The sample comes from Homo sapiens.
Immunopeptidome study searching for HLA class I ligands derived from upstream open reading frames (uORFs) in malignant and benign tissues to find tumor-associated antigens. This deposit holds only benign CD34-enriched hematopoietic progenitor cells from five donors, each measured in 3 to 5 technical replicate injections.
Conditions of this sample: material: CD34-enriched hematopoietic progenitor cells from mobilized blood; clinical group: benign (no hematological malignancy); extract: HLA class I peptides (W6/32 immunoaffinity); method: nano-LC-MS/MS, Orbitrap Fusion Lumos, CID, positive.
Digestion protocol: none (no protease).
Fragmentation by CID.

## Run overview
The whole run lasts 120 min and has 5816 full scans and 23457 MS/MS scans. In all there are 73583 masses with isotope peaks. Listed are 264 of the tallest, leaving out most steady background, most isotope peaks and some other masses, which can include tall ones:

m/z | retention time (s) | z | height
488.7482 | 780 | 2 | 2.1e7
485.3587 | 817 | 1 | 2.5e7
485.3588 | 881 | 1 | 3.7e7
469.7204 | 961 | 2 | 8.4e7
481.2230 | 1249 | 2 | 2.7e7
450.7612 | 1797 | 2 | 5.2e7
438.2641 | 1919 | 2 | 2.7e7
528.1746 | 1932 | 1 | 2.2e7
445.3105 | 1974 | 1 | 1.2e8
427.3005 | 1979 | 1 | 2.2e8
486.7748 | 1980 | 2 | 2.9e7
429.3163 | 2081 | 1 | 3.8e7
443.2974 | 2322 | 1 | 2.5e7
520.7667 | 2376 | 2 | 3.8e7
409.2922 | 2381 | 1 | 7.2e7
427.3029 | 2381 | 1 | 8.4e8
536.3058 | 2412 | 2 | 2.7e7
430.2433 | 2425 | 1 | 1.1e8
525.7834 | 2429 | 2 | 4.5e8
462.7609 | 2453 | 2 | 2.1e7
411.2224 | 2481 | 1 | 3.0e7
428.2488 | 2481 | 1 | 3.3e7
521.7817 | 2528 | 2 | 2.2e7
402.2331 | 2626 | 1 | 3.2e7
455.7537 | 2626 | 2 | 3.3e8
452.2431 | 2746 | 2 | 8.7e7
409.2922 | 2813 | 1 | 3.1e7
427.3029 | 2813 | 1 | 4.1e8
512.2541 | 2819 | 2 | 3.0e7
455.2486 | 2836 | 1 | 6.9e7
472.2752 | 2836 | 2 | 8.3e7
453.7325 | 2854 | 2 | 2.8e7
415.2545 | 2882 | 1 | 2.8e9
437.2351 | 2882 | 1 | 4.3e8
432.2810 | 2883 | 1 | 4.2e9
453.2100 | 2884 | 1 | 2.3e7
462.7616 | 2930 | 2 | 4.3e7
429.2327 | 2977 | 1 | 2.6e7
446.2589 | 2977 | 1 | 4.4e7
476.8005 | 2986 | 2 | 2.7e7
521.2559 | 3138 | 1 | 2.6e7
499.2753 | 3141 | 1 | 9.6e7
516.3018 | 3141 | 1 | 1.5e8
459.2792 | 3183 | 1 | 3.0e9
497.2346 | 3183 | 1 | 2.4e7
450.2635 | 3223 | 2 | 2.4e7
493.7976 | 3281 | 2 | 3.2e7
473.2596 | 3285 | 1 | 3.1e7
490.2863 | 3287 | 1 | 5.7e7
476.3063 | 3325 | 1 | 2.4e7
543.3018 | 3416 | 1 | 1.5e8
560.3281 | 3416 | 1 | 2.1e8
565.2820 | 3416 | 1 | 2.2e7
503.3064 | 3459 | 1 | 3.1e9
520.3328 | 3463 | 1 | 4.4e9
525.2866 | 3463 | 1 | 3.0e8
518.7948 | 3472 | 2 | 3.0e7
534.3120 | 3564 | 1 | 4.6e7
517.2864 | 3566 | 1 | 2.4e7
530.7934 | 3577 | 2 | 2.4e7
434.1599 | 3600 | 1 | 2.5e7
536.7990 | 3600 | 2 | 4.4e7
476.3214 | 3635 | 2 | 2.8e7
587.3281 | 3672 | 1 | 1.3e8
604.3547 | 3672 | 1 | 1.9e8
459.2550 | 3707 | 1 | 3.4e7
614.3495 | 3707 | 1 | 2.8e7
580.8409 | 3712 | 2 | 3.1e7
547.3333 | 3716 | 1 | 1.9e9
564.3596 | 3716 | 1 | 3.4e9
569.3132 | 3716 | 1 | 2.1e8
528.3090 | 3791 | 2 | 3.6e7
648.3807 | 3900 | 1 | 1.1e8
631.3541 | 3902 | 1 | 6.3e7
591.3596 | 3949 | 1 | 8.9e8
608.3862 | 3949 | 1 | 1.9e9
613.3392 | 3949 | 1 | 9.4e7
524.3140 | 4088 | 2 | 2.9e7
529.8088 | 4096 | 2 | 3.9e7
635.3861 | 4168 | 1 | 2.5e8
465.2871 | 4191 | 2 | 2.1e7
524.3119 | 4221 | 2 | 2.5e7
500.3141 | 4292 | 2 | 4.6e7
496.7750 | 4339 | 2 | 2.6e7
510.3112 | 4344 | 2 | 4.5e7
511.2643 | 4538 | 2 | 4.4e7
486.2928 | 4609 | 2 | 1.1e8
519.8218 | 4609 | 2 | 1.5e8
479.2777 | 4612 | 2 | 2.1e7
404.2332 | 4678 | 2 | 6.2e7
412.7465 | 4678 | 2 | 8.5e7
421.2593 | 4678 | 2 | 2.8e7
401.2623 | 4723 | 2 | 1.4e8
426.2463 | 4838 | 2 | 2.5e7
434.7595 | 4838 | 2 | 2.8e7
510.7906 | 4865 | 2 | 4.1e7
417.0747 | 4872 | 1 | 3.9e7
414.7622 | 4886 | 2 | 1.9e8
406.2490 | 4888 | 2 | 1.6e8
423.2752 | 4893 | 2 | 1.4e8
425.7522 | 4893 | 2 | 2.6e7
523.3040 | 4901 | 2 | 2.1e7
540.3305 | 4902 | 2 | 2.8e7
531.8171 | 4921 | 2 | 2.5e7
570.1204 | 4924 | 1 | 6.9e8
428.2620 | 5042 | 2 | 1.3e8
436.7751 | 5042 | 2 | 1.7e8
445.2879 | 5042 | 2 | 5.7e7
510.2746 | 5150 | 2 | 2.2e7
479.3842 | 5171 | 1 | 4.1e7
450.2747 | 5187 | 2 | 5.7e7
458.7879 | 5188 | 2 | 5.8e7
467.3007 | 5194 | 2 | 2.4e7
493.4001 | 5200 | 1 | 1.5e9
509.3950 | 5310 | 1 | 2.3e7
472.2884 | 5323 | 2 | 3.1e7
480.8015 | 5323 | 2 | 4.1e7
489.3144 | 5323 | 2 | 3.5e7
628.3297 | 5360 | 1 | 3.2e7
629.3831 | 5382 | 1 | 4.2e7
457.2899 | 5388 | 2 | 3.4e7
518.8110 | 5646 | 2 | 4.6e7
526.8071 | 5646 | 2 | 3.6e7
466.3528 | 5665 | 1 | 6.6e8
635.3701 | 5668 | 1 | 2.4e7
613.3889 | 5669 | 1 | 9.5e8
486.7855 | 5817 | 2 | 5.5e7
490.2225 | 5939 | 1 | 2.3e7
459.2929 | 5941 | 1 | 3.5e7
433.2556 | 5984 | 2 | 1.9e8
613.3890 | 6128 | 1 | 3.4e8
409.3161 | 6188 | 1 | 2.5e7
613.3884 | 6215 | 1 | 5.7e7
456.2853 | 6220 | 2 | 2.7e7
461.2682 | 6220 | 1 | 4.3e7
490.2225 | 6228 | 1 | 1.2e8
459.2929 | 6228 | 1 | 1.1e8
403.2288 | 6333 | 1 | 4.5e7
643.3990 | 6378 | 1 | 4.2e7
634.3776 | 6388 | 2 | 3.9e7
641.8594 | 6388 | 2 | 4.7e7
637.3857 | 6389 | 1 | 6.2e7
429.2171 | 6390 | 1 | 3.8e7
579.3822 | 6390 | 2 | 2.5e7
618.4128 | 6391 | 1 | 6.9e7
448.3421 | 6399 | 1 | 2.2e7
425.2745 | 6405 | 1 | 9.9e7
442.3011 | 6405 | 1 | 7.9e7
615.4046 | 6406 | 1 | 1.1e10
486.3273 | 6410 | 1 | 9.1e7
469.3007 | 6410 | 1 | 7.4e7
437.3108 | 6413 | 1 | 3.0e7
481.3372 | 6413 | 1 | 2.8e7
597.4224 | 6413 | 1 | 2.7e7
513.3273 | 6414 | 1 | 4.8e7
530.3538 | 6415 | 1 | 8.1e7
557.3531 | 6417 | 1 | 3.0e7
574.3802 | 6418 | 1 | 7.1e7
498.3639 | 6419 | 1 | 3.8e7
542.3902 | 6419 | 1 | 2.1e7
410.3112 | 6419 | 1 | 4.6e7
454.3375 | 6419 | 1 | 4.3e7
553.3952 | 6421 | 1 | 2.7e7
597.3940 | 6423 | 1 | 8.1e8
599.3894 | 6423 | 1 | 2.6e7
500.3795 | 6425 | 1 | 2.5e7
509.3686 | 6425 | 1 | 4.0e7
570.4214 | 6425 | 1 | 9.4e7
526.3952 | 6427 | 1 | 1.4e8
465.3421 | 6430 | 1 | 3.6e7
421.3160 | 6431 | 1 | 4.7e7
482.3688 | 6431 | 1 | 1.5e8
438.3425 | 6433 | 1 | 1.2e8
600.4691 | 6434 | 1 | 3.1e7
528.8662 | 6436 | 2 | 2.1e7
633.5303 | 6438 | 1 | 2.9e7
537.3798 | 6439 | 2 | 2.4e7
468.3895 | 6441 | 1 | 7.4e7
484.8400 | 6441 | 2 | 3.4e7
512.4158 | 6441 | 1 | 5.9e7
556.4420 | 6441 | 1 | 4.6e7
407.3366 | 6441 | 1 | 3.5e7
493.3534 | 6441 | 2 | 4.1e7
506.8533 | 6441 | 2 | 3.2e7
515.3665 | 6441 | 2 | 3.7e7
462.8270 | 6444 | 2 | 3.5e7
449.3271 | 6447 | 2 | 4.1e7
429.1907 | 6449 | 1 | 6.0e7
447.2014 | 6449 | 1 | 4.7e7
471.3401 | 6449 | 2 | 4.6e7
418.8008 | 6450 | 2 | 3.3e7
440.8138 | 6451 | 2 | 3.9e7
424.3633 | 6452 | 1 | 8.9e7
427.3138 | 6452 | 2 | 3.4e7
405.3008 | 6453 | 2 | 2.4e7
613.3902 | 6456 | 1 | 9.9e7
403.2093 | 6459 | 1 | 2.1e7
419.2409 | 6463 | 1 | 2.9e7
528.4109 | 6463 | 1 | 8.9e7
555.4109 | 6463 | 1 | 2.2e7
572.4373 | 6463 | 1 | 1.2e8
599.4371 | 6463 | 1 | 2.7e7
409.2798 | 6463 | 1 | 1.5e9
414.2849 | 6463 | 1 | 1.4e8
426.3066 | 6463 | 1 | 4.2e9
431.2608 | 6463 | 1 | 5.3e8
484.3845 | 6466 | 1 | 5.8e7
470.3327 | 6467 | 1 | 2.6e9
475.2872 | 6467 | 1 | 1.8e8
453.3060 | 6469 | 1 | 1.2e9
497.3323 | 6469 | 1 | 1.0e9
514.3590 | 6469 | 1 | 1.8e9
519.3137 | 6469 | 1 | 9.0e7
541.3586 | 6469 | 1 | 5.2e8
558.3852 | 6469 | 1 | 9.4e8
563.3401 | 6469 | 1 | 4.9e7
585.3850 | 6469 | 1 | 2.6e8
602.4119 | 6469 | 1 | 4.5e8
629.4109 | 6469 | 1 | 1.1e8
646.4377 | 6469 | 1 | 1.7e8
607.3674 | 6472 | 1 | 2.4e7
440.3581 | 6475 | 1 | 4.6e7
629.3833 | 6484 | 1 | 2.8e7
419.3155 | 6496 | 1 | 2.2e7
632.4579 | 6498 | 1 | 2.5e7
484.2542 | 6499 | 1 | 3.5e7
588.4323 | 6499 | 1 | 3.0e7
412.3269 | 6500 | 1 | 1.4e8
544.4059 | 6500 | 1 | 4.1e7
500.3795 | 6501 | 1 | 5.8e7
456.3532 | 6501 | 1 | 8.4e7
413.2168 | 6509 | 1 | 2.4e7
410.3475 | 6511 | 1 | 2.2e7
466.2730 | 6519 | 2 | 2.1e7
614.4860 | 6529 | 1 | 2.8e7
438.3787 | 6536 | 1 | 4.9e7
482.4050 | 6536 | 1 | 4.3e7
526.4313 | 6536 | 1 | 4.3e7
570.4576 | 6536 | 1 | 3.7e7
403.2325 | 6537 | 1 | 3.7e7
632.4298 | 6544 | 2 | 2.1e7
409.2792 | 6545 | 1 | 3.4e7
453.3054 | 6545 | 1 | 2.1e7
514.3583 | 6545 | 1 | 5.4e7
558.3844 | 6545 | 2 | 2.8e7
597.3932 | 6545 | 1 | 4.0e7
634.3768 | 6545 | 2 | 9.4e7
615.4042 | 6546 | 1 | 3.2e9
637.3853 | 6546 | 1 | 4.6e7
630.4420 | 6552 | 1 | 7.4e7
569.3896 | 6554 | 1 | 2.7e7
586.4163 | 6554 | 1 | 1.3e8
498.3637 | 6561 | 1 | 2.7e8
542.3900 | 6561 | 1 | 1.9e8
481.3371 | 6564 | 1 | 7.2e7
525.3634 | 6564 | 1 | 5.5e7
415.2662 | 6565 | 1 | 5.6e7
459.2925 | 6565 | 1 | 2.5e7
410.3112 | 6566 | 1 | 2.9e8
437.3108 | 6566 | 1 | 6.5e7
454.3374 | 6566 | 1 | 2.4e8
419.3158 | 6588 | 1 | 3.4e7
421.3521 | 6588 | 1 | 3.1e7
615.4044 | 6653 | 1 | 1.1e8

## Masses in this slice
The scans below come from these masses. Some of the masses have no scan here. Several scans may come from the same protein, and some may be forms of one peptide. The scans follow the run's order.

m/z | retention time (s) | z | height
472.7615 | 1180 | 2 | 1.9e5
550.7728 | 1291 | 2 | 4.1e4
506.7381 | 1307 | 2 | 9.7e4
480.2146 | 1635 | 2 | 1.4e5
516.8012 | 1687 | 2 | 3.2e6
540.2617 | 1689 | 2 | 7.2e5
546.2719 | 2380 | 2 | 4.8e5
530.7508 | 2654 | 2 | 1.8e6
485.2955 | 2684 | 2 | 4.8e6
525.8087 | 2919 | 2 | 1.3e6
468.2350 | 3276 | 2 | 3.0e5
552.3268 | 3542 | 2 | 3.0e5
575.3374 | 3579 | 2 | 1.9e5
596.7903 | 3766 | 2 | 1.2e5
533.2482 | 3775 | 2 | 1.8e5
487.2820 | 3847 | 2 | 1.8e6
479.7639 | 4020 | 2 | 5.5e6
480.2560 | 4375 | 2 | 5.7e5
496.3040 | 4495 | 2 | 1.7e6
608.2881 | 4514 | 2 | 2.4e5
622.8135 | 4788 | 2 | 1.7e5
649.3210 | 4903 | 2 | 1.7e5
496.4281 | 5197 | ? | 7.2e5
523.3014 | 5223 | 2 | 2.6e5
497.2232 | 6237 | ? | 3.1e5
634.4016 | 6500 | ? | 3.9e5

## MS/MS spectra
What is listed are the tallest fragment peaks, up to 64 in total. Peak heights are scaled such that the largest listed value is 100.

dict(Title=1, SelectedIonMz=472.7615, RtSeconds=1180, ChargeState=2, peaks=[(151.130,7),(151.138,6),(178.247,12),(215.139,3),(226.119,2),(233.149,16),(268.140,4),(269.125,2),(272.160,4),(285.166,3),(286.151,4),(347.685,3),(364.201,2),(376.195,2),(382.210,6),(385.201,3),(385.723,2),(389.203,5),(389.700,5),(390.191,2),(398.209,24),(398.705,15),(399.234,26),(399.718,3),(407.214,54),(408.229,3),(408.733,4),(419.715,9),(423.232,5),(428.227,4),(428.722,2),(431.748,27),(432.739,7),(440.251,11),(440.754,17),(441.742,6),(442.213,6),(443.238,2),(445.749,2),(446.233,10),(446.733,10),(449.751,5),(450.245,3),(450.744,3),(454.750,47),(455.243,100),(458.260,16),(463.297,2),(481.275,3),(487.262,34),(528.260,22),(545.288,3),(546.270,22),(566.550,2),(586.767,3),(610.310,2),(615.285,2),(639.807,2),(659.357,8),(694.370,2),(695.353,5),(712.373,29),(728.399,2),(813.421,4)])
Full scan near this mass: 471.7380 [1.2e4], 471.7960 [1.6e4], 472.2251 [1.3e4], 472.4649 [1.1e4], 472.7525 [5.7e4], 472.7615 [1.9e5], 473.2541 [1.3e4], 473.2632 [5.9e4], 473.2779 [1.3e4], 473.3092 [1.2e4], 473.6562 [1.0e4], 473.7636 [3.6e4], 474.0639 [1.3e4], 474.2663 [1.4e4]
Call: QRTTPQTL (prob. 0.99)
Source protein: Protein argonaute-2 (AGO2, Q9UKV8)
Fragment matches:
233.149	y2
458.260	y4
408.733	y7^2+
285.166	b2
487.262	b4
712.373	b6
813.421	b7
407.214	b7^2+
215.139	y2-H2O
440.251	y4-H2O
268.140	b2-NH3
695.353	b6-NH3
347.685	b6-H2O^2+
398.209	b7-H2O^2+
398.705	b7-NH3^2+

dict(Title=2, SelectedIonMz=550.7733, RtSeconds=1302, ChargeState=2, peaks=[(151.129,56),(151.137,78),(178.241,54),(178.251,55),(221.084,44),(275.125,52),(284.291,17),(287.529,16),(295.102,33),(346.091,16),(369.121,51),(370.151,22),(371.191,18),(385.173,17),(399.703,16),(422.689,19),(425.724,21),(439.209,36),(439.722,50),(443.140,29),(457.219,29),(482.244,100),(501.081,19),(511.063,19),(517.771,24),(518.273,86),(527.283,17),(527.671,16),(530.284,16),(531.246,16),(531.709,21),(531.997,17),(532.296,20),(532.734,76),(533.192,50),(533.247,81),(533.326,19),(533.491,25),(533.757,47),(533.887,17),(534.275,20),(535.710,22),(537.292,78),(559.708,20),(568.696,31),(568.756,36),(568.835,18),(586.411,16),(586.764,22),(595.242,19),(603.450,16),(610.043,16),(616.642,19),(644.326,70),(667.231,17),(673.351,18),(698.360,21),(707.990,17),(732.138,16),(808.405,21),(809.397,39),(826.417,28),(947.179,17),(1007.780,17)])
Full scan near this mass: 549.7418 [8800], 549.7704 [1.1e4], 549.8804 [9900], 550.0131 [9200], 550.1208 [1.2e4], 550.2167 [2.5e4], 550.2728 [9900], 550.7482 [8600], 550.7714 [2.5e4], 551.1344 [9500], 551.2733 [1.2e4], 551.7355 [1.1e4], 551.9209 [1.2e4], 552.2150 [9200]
Call: HHQQLPHGF (prob. 0.99)
Source protein: Ataxin-2-like protein (ATXN2L, Q8WWM7)
Fragment matches:
457.219	y4
698.360	y6
826.417	y7
482.244	y8^2+
275.125	b2
531.246	b4
644.326	b5
371.191	b6^2+
439.722	b7^2+
439.209	y4-H2O
809.397	y7-NH3
385.173	b3-H2O

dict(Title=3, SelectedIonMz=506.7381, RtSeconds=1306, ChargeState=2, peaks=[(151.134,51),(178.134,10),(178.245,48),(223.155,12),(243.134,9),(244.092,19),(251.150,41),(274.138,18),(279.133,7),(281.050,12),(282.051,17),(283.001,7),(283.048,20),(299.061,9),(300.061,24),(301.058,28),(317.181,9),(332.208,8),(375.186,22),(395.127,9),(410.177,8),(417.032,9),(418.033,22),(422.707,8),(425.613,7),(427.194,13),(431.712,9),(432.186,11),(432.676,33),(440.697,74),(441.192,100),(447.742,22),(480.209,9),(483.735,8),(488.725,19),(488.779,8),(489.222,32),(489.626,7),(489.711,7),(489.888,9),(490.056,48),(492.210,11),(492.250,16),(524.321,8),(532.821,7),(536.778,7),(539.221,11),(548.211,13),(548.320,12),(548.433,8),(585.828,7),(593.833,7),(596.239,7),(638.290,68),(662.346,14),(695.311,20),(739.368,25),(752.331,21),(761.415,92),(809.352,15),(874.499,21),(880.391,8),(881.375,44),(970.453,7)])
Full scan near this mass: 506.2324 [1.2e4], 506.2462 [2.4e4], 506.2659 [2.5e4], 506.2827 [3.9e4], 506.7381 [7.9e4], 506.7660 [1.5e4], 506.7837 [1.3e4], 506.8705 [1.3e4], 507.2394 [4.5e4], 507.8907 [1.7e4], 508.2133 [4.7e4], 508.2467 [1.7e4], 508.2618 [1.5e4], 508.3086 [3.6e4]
Call: SHGQEVNEL (prob. 0.99)
Source protein: Protein Spindly (SPDL1, Q96EA4)
Fragment matches:
375.186	y3
410.177	b4
539.221	b5
638.290	b6
752.331	b7
881.375	b8
441.192	b8^2+
243.134	y2-H2O
432.186	b8-H2O^2+
432.676	b8-NH3^2+

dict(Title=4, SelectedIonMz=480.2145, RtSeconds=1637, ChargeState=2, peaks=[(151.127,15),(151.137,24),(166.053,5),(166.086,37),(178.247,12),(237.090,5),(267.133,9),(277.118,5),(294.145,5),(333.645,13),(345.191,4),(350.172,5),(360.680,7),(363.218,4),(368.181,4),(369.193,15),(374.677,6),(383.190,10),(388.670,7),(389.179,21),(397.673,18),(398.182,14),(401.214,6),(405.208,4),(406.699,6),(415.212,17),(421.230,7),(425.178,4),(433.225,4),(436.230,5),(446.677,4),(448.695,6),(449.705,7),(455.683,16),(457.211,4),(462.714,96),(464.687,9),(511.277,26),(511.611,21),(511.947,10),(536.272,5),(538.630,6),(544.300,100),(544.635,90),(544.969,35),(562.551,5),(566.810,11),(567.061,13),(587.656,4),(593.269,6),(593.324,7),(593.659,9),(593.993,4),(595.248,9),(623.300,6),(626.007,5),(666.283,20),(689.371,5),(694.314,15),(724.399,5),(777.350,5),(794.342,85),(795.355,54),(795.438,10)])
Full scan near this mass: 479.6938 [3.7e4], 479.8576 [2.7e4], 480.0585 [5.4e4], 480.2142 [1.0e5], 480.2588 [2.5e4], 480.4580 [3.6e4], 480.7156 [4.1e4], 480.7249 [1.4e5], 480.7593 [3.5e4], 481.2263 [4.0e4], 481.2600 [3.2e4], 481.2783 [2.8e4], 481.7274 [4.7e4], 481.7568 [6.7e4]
Call: unknown

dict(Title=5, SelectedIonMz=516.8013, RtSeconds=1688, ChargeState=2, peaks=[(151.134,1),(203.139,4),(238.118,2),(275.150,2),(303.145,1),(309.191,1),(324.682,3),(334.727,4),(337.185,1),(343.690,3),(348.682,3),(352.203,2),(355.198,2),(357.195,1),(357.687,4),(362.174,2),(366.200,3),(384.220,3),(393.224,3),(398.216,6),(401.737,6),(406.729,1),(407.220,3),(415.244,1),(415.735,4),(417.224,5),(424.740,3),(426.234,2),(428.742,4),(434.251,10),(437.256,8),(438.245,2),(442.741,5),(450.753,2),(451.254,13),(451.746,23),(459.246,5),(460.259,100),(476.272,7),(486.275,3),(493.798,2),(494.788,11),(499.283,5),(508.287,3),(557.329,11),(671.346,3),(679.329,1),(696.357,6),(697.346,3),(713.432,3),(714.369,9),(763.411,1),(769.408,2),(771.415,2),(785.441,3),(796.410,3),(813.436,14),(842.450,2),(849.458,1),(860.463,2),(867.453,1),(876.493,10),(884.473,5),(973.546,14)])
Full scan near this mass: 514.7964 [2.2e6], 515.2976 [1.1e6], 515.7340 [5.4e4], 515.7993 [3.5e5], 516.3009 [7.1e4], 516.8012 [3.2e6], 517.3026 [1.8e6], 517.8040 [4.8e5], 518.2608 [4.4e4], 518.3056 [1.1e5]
Call: RYRPGTVAL (prob. 0.90) / RPFRVSSAL (prob. 0.05)
Source protein: Histone H3.2 (H3C15, Q71DI3) (or a close relative)
Fragment matches (first sequence):
203.139	y2
557.329	y6
713.432	y7
876.493	y8
476.272	b3
366.200	b6^2+
415.735	b7^2+
451.254	b8^2+
303.145	b2-NH3
459.246	b3-NH3
714.369	b6-NH3
357.195	b6-H2O^2+
357.687	b6-NH3^2+
813.436	b7-NH3
406.729	b7-H2O^2+
407.220	b7-NH3^2+
884.473	b8-NH3
442.741	b8-NH3^2+
508.287	parent-NH3^2+
355.198	internal PGTV
417.224	internal YRP
426.234	internal PGTVA

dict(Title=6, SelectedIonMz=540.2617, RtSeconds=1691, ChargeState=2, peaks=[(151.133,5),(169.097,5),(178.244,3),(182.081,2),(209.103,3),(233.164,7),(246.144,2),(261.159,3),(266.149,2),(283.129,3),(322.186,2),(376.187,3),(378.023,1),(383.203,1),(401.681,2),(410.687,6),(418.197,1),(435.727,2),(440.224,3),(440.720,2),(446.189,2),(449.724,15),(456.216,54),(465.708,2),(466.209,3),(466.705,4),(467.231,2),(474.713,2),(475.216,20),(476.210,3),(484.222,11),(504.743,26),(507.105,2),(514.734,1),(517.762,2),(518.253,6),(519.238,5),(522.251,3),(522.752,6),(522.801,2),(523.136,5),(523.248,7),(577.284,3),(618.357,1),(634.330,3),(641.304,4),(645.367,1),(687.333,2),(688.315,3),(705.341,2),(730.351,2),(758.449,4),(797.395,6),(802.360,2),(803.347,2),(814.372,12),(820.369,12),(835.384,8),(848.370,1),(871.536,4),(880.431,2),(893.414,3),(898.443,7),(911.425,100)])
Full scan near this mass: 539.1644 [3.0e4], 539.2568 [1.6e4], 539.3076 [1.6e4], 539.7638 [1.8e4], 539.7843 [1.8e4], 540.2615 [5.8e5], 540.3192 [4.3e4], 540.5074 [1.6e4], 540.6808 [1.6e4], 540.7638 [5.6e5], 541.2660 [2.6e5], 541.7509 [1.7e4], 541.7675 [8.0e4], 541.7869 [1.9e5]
Call: APPPRDYTY (prob. 0.99)
Source protein: RNA-binding motif protein, X chromosome (RBMX, P38159) (or a close relative)
Fragment matches:
182.081	y1
283.129	y2
446.189	y3
814.372	y6
911.425	y7
456.216	y7^2+
504.743	y8^2+
169.097	b2
266.149	b3
634.330	b6
797.395	b7
898.443	b8
449.724	b8^2+
893.414	y7-H2O
880.431	b8-H2O
440.720	b8-H2O^2+
730.351	internal PPRDYT
Probably co-isolated: FLDQHGHNL/2 at m/z 540.76, with y2 246.144, b2 261.159, b3 376.187, y3 383.203, y4 440.224, y5 577.284, b5 641.304, y6 705.341, y7 820.369, b7 835.384

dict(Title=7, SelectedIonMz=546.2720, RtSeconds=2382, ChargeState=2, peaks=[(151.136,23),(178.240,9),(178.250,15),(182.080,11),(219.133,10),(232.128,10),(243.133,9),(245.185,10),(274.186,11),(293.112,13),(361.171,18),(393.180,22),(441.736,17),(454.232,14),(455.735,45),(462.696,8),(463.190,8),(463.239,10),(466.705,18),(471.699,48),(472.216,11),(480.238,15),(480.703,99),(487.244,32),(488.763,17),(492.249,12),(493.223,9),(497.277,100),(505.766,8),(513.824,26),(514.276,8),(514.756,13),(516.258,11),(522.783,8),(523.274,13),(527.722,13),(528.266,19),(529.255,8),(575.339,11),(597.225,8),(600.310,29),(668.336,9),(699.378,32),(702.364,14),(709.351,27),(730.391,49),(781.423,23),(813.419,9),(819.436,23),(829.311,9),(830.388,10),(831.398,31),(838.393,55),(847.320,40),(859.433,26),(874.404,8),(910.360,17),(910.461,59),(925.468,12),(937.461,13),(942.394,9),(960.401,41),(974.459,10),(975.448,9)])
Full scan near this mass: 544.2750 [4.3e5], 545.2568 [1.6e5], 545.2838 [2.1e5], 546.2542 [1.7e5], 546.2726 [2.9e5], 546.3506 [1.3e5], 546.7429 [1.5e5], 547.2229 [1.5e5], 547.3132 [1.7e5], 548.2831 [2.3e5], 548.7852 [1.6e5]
Call: GPVEERLEY (prob. 0.99)
Source protein: Methionine synthase (MTR, Q99707)
Fragment matches:
182.080	y1
709.351	y5
838.393	y6
937.461	y7
668.336	b6
781.423	b7
910.461	b8
455.735	b8^2+
293.112	y2-H2O

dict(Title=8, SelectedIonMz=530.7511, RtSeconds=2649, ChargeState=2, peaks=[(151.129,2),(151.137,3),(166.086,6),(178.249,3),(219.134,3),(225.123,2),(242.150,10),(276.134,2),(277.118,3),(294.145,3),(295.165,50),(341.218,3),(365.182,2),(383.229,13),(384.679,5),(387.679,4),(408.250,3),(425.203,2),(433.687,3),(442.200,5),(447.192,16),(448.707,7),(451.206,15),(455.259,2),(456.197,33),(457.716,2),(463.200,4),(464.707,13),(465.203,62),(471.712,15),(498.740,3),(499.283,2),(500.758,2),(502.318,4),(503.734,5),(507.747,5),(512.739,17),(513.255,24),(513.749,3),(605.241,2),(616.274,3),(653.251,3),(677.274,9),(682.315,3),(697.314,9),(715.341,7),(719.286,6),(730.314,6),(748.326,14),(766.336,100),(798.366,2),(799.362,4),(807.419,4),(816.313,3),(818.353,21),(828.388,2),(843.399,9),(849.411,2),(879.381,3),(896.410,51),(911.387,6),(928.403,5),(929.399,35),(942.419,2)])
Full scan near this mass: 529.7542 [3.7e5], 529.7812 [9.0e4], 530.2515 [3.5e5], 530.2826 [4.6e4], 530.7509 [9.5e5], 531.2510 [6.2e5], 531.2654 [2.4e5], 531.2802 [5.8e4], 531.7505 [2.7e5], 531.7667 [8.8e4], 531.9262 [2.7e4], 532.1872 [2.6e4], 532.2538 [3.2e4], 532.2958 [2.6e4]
Call: EHDPSSIYL (prob. 0.90)
Source protein: HEAT repeat-containing protein 5B (HEATR5B, Q9P2D3)
Fragment matches:
295.165	y2
408.250	y3
653.251	b6
766.336	b7
929.399	b8
465.203	b8^2+
748.326	b7-H2O
911.387	b8-H2O
456.197	b8-H2O^2+

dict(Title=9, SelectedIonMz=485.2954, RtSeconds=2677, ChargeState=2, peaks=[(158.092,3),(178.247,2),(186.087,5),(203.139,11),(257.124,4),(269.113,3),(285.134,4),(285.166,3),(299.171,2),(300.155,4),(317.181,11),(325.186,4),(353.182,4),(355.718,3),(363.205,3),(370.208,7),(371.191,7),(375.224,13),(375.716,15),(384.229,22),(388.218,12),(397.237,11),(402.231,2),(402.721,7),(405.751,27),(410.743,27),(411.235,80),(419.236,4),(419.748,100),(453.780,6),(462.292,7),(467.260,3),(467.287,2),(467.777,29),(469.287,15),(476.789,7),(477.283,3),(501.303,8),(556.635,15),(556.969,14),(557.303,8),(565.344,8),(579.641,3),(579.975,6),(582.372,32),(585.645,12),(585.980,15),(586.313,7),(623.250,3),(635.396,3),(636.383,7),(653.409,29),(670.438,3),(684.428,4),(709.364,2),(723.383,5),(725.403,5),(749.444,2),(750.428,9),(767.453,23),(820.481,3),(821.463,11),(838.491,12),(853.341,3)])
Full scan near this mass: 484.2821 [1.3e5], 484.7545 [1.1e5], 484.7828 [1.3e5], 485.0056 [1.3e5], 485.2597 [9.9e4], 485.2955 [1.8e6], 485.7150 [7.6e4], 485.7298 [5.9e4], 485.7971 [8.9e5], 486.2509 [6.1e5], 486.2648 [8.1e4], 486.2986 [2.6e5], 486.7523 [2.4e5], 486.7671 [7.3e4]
Call: QRALLANAL (prob. 0.99)
Source protein: Transmembrane protein 33 (TMEM33, P57088)
Fragment matches:
203.139	y2
317.181	y3
388.218	y4
501.303	y5
285.166	b2
469.287	b4
582.372	b5
653.409	b6
767.453	b7
384.229	b7^2+
838.491	b8
419.748	b8^2+
299.171	y3-H2O
300.155	y3-NH3
370.208	y4-H2O
371.191	y4-NH3
565.344	b5-NH3
635.396	b6-H2O
636.383	b6-NH3
749.444	b7-H2O
750.428	b7-NH3
375.224	b7-H2O^2+
375.716	b7-NH3^2+
820.481	b8-H2O
821.463	b8-NH3
410.743	b8-H2O^2+
411.235	b8-NH3^2+
158.092	internal AN-CO
186.087	internal AN
257.124	internal ANA

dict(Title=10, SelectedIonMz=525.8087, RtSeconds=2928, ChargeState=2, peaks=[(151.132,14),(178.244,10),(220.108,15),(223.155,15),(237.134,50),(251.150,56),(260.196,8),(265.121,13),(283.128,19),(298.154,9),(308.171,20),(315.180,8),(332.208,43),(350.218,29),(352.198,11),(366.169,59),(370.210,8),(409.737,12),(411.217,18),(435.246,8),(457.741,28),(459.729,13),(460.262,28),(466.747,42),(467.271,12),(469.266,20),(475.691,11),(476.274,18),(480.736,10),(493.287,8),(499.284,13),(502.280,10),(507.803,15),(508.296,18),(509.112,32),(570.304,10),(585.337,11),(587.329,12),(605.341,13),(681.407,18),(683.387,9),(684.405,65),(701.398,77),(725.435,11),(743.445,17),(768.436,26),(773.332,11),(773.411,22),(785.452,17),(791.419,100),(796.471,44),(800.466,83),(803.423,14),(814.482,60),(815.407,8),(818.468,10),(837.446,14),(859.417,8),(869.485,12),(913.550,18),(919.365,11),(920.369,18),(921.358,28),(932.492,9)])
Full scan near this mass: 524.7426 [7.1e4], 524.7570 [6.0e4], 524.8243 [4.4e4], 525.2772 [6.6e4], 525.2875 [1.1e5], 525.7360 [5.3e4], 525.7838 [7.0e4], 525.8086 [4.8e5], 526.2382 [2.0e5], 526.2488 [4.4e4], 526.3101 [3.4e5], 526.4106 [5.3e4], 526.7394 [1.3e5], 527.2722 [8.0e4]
Call: VHAFLIHTL (prob. 0.98)
Source protein: AP-5 complex subunit sigma-1 (AP5S1, Q9NUS5)
Fragment matches:
370.210	y3
743.445	y6
814.482	y7
476.274	y8^2+
237.134	b2
308.171	b3
681.407	b6
818.468	b7
409.737	b7^2+
460.262	b8^2+
352.198	y3-H2O
725.435	y6-H2O
796.471	y7-H2O
467.271	y8-H2O^2+
Probably co-isolated: HLVPASWKL/2 at m/z 525.81, with b2 251.150, y2 260.196, b3 350.218, b6 605.341, y6 701.398, b7 791.419, y7 800.466, y8 913.550

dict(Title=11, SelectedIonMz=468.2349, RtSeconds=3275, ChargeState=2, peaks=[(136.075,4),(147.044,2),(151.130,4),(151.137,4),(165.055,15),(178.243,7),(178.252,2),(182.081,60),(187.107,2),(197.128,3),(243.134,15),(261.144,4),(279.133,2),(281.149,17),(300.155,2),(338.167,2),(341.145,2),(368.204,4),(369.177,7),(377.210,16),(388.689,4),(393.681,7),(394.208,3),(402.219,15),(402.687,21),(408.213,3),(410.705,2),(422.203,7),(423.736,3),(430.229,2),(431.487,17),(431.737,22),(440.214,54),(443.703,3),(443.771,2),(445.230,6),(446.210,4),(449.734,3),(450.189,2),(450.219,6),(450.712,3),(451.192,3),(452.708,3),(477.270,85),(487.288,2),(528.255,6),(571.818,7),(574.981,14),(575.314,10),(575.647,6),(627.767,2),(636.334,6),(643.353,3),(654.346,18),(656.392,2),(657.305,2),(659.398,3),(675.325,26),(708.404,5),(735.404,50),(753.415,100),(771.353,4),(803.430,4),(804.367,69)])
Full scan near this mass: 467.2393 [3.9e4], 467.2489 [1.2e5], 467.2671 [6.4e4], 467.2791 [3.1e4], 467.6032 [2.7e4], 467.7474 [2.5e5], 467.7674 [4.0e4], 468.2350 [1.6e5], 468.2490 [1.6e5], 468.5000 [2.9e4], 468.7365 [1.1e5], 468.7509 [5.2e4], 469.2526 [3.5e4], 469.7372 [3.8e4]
Call: FHATAFEL (prob. 0.90)
Source protein: Serpin H1 (SERPINH1, P50454)
Fragment matches:
261.144	y2
408.213	y3
528.255	b5
675.325	b6
338.167	b6^2+
804.367	b7
402.687	b7^2+
243.134	y2-H2O
393.681	b7-H2O^2+

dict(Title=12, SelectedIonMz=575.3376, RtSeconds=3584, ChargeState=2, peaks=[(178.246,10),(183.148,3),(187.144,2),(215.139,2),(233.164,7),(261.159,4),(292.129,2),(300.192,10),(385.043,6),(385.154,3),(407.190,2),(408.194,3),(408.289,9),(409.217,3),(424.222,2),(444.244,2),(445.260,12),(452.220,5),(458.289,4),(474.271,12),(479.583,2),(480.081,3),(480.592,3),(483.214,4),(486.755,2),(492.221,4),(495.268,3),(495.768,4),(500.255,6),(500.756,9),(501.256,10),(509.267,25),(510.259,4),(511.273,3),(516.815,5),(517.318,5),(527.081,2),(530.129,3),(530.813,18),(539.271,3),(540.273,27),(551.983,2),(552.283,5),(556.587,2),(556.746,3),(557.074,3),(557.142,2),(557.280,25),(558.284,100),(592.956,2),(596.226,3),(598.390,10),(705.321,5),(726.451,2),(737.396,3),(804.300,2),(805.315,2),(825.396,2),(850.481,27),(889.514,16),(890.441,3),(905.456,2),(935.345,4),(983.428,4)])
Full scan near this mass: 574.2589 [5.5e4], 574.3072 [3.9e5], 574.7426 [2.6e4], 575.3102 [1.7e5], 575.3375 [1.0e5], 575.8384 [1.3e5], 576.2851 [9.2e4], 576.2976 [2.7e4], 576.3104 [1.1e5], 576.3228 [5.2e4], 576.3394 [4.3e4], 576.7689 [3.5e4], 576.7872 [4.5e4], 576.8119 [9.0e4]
Call: FIYQGKIPIA (prob. 0.99)
Source protein: Rho guanine nucleotide exchange factor 6 (ARHGEF6, Q15052)
Fragment matches:
300.192	y3
598.390	y6
726.451	y7
889.514	y8
445.260	y8^2+
261.159	b2
424.222	b3
552.283	b4
737.396	b6
850.481	b7
474.271	b8^2+
530.813	b9^2+
233.164	a2

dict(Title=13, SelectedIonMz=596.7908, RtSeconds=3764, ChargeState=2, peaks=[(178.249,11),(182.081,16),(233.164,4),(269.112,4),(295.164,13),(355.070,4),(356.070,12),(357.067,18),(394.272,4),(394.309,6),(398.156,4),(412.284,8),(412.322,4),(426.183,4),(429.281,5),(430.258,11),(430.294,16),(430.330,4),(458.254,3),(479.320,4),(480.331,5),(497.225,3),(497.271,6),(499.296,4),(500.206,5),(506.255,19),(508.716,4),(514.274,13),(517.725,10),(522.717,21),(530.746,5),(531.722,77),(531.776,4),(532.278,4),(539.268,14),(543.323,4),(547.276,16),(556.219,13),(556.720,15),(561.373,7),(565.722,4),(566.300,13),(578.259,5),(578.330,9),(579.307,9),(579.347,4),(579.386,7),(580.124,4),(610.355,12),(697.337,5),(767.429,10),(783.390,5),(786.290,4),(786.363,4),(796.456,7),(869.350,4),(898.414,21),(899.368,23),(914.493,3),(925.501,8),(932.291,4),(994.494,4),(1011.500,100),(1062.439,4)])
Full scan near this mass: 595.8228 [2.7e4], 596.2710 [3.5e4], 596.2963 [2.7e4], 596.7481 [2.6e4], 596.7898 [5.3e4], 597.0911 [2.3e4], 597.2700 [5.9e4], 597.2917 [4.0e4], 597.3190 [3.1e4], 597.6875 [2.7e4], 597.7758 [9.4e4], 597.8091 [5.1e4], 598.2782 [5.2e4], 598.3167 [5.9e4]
Call: LPIEDSQDLY (prob. 0.90)
Source protein: Claspin (CLSPN, Q9HAW4)
Fragment matches:
182.081	y1
295.164	y2
869.350	y7
783.390	b7
898.414	b8
1011.500	b9

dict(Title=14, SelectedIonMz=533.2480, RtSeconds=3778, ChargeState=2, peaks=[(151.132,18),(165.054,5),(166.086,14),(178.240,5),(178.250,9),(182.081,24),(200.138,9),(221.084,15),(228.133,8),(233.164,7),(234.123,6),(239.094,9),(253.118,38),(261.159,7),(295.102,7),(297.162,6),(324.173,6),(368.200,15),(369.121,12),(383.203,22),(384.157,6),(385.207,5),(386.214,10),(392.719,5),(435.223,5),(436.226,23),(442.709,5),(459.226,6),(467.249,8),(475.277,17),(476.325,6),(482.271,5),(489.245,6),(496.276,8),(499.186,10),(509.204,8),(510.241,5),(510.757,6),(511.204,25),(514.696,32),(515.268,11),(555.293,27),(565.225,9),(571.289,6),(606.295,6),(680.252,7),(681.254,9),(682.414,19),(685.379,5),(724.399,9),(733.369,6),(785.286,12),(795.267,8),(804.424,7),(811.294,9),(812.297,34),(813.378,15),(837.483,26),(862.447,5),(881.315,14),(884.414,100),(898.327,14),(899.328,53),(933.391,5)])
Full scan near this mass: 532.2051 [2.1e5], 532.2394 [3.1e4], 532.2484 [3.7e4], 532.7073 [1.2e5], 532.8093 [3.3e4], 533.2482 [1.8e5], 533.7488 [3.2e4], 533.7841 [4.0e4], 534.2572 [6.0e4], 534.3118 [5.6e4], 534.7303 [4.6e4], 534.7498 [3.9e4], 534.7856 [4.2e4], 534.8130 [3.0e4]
Call: LPTGWEEAY (prob. 0.90)
Source protein: Pleckstrin homology domain-containing family A member 5 (PLEKHA5, Q9HAU0)
Fragment matches:
182.081	y1
253.118	y2
511.204	y4
555.293	b5
813.378	b7
884.414	b8
Probably co-isolated: NFDSTDMSF/2 at m/z 532.20, with y1 166.086, y3 384.157, y4 499.186, b5 565.225, b6 680.252, b7 811.294, b8 898.327

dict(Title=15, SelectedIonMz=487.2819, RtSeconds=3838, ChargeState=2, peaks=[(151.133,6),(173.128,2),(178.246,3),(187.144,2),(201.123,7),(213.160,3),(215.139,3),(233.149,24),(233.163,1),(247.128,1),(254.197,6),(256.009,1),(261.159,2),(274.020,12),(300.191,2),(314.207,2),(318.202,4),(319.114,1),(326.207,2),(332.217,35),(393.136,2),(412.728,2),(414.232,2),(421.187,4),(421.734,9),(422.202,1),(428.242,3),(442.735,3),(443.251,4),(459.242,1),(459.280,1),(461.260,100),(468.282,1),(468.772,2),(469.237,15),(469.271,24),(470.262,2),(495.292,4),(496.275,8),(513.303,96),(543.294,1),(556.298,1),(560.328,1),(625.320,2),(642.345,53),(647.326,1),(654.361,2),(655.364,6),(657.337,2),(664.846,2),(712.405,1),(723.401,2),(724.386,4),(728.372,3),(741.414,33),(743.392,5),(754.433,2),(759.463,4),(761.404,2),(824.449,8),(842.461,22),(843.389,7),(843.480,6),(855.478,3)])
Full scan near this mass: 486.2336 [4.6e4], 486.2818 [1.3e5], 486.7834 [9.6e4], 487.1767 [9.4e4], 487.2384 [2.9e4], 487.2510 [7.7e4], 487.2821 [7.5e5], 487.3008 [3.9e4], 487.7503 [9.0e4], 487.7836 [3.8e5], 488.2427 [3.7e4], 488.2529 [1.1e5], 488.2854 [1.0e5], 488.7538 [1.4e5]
Call: VLSNVEVTL (prob. 0.99)
Source protein: Cytoplasmic dynein 1 heavy chain 1 (DYNC1H1, Q14204)
Fragment matches:
233.149	y2
332.217	y3
461.260	y4
560.328	y5
761.404	y7
213.160	b2
300.191	b3
414.232	b4
513.303	b5
642.345	b6
741.414	b7
842.461	b8
215.139	y2-H2O
314.207	y3-H2O
443.251	y4-H2O
743.392	y7-H2O
495.292	b5-H2O
496.275	b5-NH3
625.320	b6-NH3
723.401	b7-H2O
724.386	b7-NH3
824.449	b8-H2O
173.128	internal LS-CO
201.123	internal LS

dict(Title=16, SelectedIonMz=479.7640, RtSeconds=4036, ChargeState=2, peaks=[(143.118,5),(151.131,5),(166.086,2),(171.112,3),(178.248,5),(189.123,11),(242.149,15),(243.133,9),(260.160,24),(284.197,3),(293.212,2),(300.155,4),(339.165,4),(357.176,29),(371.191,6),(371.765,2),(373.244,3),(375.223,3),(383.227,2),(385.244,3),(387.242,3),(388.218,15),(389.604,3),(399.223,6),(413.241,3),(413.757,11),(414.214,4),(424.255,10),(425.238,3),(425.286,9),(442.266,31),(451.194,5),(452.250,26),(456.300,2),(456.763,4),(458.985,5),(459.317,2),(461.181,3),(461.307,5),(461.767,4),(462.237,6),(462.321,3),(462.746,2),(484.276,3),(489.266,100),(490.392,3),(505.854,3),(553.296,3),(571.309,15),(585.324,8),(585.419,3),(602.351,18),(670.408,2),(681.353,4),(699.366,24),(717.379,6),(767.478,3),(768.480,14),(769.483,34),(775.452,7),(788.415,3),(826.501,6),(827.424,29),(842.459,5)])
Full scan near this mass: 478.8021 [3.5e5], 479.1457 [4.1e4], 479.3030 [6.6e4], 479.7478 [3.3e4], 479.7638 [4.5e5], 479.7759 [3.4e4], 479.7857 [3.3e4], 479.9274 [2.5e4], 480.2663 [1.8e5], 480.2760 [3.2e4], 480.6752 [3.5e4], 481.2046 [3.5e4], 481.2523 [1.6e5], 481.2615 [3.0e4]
Call: GLADITQQL (prob. 0.99)
Source protein: Cyclin-dependent kinase 12 (CDK12, Q9NYV4)
Fragment matches:
260.160	y2
388.218	y3
489.266	y4
602.351	y5
717.379	y6
788.415	y7
171.112	b2
242.149	b3
357.176	b4
571.309	b6
699.366	b7
827.424	b8
243.133	y2-NH3
371.191	y3-NH3
585.324	y5-NH3
339.165	b4-H2O
452.250	b5-H2O
553.296	b6-H2O
681.353	b7-H2O
143.118	a2
300.155	internal LAD
413.241	internal LADI

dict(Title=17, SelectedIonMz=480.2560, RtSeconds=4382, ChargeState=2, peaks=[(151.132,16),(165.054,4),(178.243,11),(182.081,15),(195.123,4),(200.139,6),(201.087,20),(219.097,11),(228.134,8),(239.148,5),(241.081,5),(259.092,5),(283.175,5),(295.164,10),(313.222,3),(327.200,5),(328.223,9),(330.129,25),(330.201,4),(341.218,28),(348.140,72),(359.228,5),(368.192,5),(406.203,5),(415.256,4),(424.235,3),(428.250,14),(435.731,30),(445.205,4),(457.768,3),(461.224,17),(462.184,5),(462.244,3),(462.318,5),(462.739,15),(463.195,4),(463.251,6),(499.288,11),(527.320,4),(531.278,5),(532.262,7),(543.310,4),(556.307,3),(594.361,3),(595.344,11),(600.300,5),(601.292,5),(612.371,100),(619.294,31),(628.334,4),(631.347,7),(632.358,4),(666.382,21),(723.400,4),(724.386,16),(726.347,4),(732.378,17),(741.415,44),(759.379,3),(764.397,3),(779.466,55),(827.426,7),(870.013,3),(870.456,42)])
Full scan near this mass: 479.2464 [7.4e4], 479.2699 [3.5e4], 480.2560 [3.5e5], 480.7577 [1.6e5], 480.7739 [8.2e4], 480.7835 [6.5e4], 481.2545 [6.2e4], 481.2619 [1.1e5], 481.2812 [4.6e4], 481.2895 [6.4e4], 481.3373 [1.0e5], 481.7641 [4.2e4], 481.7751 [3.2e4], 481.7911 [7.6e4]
Call: NLISALEEA (prob. 0.99)
Source protein: Trifunctional purine biosynthetic protein adenosine-3 (GART, P22102)
Fragment matches:
219.097	y2
348.140	y3
461.224	y4
532.262	y5
619.294	y6
732.378	y7
228.134	b2
341.218	b3
428.250	b4
499.288	b5
612.371	b6
741.415	b7
870.456	b8
201.087	y2-H2O
330.129	y3-H2O
594.361	b6-H2O
595.344	b6-NH3
723.400	b7-H2O
724.386	b7-NH3
200.139	a2
313.222	a3
241.081	internal EE-H2O
259.092	internal EE

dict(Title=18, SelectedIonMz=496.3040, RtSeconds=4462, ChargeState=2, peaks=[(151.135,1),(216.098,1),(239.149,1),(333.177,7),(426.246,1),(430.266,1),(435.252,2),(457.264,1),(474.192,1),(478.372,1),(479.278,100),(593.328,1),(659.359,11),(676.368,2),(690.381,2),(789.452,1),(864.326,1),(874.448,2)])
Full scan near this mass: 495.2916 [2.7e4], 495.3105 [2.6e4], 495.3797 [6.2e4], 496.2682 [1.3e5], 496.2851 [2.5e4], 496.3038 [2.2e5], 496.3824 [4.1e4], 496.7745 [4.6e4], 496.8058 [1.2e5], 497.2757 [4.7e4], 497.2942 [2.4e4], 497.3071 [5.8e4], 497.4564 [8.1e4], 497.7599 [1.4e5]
Call: no confident match

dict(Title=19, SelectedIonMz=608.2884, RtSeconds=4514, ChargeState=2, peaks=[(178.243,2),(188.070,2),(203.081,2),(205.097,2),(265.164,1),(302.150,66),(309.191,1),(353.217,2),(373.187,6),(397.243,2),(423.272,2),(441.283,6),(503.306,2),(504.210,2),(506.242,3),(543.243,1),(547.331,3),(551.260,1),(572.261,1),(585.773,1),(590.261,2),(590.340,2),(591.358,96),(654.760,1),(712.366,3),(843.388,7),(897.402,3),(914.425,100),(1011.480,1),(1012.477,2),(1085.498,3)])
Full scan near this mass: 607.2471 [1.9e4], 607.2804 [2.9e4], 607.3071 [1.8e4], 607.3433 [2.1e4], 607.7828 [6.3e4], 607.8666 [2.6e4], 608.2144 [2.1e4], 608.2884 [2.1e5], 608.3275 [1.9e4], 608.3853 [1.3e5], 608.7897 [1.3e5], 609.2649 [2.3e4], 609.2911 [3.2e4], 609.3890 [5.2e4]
Call: NPYEPELAPW (prob. 0.90)
Source protein: Tyrosine-protein kinase SYK (SYK, P43405)
Fragment matches:
205.097	y1
302.150	y2
373.187	y3
712.366	y6
504.210	b4
843.388	b7
914.425	b8
1011.480	b9
897.402	b8-NH3

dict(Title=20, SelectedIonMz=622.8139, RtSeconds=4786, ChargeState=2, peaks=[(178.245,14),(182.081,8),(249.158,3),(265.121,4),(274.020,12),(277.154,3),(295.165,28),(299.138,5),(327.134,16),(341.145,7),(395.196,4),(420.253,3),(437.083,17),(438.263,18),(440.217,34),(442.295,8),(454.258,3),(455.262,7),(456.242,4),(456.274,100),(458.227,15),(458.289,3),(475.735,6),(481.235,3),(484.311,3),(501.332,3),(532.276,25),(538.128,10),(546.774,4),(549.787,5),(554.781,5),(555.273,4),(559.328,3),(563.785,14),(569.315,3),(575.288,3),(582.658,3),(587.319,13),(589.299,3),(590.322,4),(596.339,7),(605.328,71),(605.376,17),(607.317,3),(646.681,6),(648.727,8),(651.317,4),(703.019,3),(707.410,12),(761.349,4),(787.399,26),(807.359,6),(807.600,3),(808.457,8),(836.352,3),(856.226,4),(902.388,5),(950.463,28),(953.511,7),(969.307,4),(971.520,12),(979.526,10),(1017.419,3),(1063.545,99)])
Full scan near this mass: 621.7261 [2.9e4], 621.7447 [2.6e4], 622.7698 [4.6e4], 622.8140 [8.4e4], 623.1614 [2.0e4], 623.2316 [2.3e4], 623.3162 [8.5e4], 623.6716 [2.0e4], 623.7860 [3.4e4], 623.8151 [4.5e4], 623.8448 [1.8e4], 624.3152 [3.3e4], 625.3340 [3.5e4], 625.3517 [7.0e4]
Call: LPQDGLYYLY (prob. 0.90)
Source protein: Lymphotoxin-beta (LTB, Q06643)
Fragment matches:
182.081	y1
295.165	y2
458.227	y3
787.399	b7
950.463	b8
1063.545	b9
277.154	y2-H2O
440.217	y3-H2O
341.145	internal PQD

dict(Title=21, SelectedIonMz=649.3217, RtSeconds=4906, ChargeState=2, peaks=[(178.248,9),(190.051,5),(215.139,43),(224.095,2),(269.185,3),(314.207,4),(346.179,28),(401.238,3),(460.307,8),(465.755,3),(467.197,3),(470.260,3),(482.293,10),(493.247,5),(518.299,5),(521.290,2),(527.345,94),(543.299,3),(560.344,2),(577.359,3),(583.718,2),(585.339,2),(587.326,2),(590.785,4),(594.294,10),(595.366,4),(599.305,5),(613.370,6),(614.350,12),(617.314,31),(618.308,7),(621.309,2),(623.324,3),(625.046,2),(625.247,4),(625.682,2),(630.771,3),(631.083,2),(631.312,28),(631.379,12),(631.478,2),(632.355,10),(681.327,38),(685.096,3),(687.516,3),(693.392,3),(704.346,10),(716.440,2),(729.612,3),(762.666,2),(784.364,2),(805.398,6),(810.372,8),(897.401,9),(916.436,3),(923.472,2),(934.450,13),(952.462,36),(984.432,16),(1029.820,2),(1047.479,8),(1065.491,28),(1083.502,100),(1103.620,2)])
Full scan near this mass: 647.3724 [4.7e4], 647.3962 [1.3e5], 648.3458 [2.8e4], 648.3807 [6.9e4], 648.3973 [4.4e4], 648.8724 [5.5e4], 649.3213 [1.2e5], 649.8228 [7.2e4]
Call: SLLSSESTFMPV (prob. 0.99)
Source protein: Centrosomal protein of 97 kDa (CEP97, Q8IW35)
Fragment matches:
215.139	y2
346.179	y3
493.247	y4
594.294	y5
681.327	y6
810.372	y7
897.401	y8
984.432	y9
314.207	b3
401.238	b4
617.314	b6
704.346	b7
805.398	b8
952.462	b9
1083.502	b10
470.260	b5-H2O
599.305	b6-H2O
934.450	b9-H2O
1065.491	b10-H2O
467.197	internal STFM

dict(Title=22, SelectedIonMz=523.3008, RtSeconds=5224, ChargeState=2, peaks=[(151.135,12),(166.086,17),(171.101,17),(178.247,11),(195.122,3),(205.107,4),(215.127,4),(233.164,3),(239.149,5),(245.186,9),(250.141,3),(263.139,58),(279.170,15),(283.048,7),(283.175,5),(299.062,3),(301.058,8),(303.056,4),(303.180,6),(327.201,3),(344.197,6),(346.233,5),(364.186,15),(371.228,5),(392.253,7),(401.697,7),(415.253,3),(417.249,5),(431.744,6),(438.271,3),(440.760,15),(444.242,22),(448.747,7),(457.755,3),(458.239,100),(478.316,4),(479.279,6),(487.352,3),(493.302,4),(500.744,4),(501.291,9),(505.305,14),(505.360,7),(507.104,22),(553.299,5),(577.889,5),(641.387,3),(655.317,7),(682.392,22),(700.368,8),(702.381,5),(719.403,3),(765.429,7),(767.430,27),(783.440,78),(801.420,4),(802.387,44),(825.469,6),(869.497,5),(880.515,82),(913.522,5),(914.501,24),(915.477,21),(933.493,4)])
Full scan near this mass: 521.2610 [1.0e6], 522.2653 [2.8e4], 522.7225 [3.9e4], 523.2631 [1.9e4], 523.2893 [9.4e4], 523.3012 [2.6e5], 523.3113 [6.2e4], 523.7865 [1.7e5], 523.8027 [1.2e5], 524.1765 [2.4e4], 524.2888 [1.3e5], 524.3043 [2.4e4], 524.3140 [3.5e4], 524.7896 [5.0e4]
Call: LPQVDTILF (prob. 0.99)
Source protein: Ankyrin repeat and KH domain-containing protein 1 (ANKHD1, Q8IWZ3)
Fragment matches:
166.086	y1
279.170	y2
392.253	y3
493.302	y4
438.271	b4
553.299	b5
767.430	b7
880.515	b8
914.501	y8-H2O
915.477	y8-NH3

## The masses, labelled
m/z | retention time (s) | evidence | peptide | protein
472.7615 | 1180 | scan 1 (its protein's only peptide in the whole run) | QRTTPQTL | AGO2 (rests on one peptide)
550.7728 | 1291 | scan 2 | HHQQLPHGF | ATXN2L
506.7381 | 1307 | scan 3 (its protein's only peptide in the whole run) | SHGQEVNEL | SPDL1 (rests on one peptide)
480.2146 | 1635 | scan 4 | unknown | -
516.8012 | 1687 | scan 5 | RYRPGTVAL | H3C15 (or a close relative)
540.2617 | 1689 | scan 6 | APPPRDYTY | RBMX (or a close relative)
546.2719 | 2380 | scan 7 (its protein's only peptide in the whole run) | GPVEERLEY | MTR (rests on one peptide)
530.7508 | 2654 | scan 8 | EHDPSSIYL | HEATR5B
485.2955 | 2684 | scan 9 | QRALLANAL | TMEM33
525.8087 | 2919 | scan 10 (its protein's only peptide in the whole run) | VHAFLIHTL | AP5S1 (rests on one peptide)
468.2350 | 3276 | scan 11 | FHATAFEL | SERPINH1
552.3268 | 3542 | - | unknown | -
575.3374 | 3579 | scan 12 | FIYQGKIPIA | ARHGEF6
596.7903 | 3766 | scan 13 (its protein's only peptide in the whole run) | LPIEDSQDLY | CLSPN (rests on one peptide)
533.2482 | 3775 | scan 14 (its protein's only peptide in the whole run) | LPTGWEEAY | PLEKHA5 (rests on one peptide)
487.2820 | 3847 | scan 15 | VLSNVEVTL | DYNC1H1
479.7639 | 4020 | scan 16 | GLADITQQL | CDK12
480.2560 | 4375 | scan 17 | NLISALEEA | GART
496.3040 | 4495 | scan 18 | unknown | -
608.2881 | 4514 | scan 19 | NPYEPELAPW | SYK
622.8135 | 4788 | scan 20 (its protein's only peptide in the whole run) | LPQDGLYYLY | LTB (rests on one peptide)
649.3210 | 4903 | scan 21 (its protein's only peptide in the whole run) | SLLSSESTFMPV | CEP97 (rests on one peptide)
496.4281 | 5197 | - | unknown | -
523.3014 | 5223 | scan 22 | LPQVDTILF | ANKHD1
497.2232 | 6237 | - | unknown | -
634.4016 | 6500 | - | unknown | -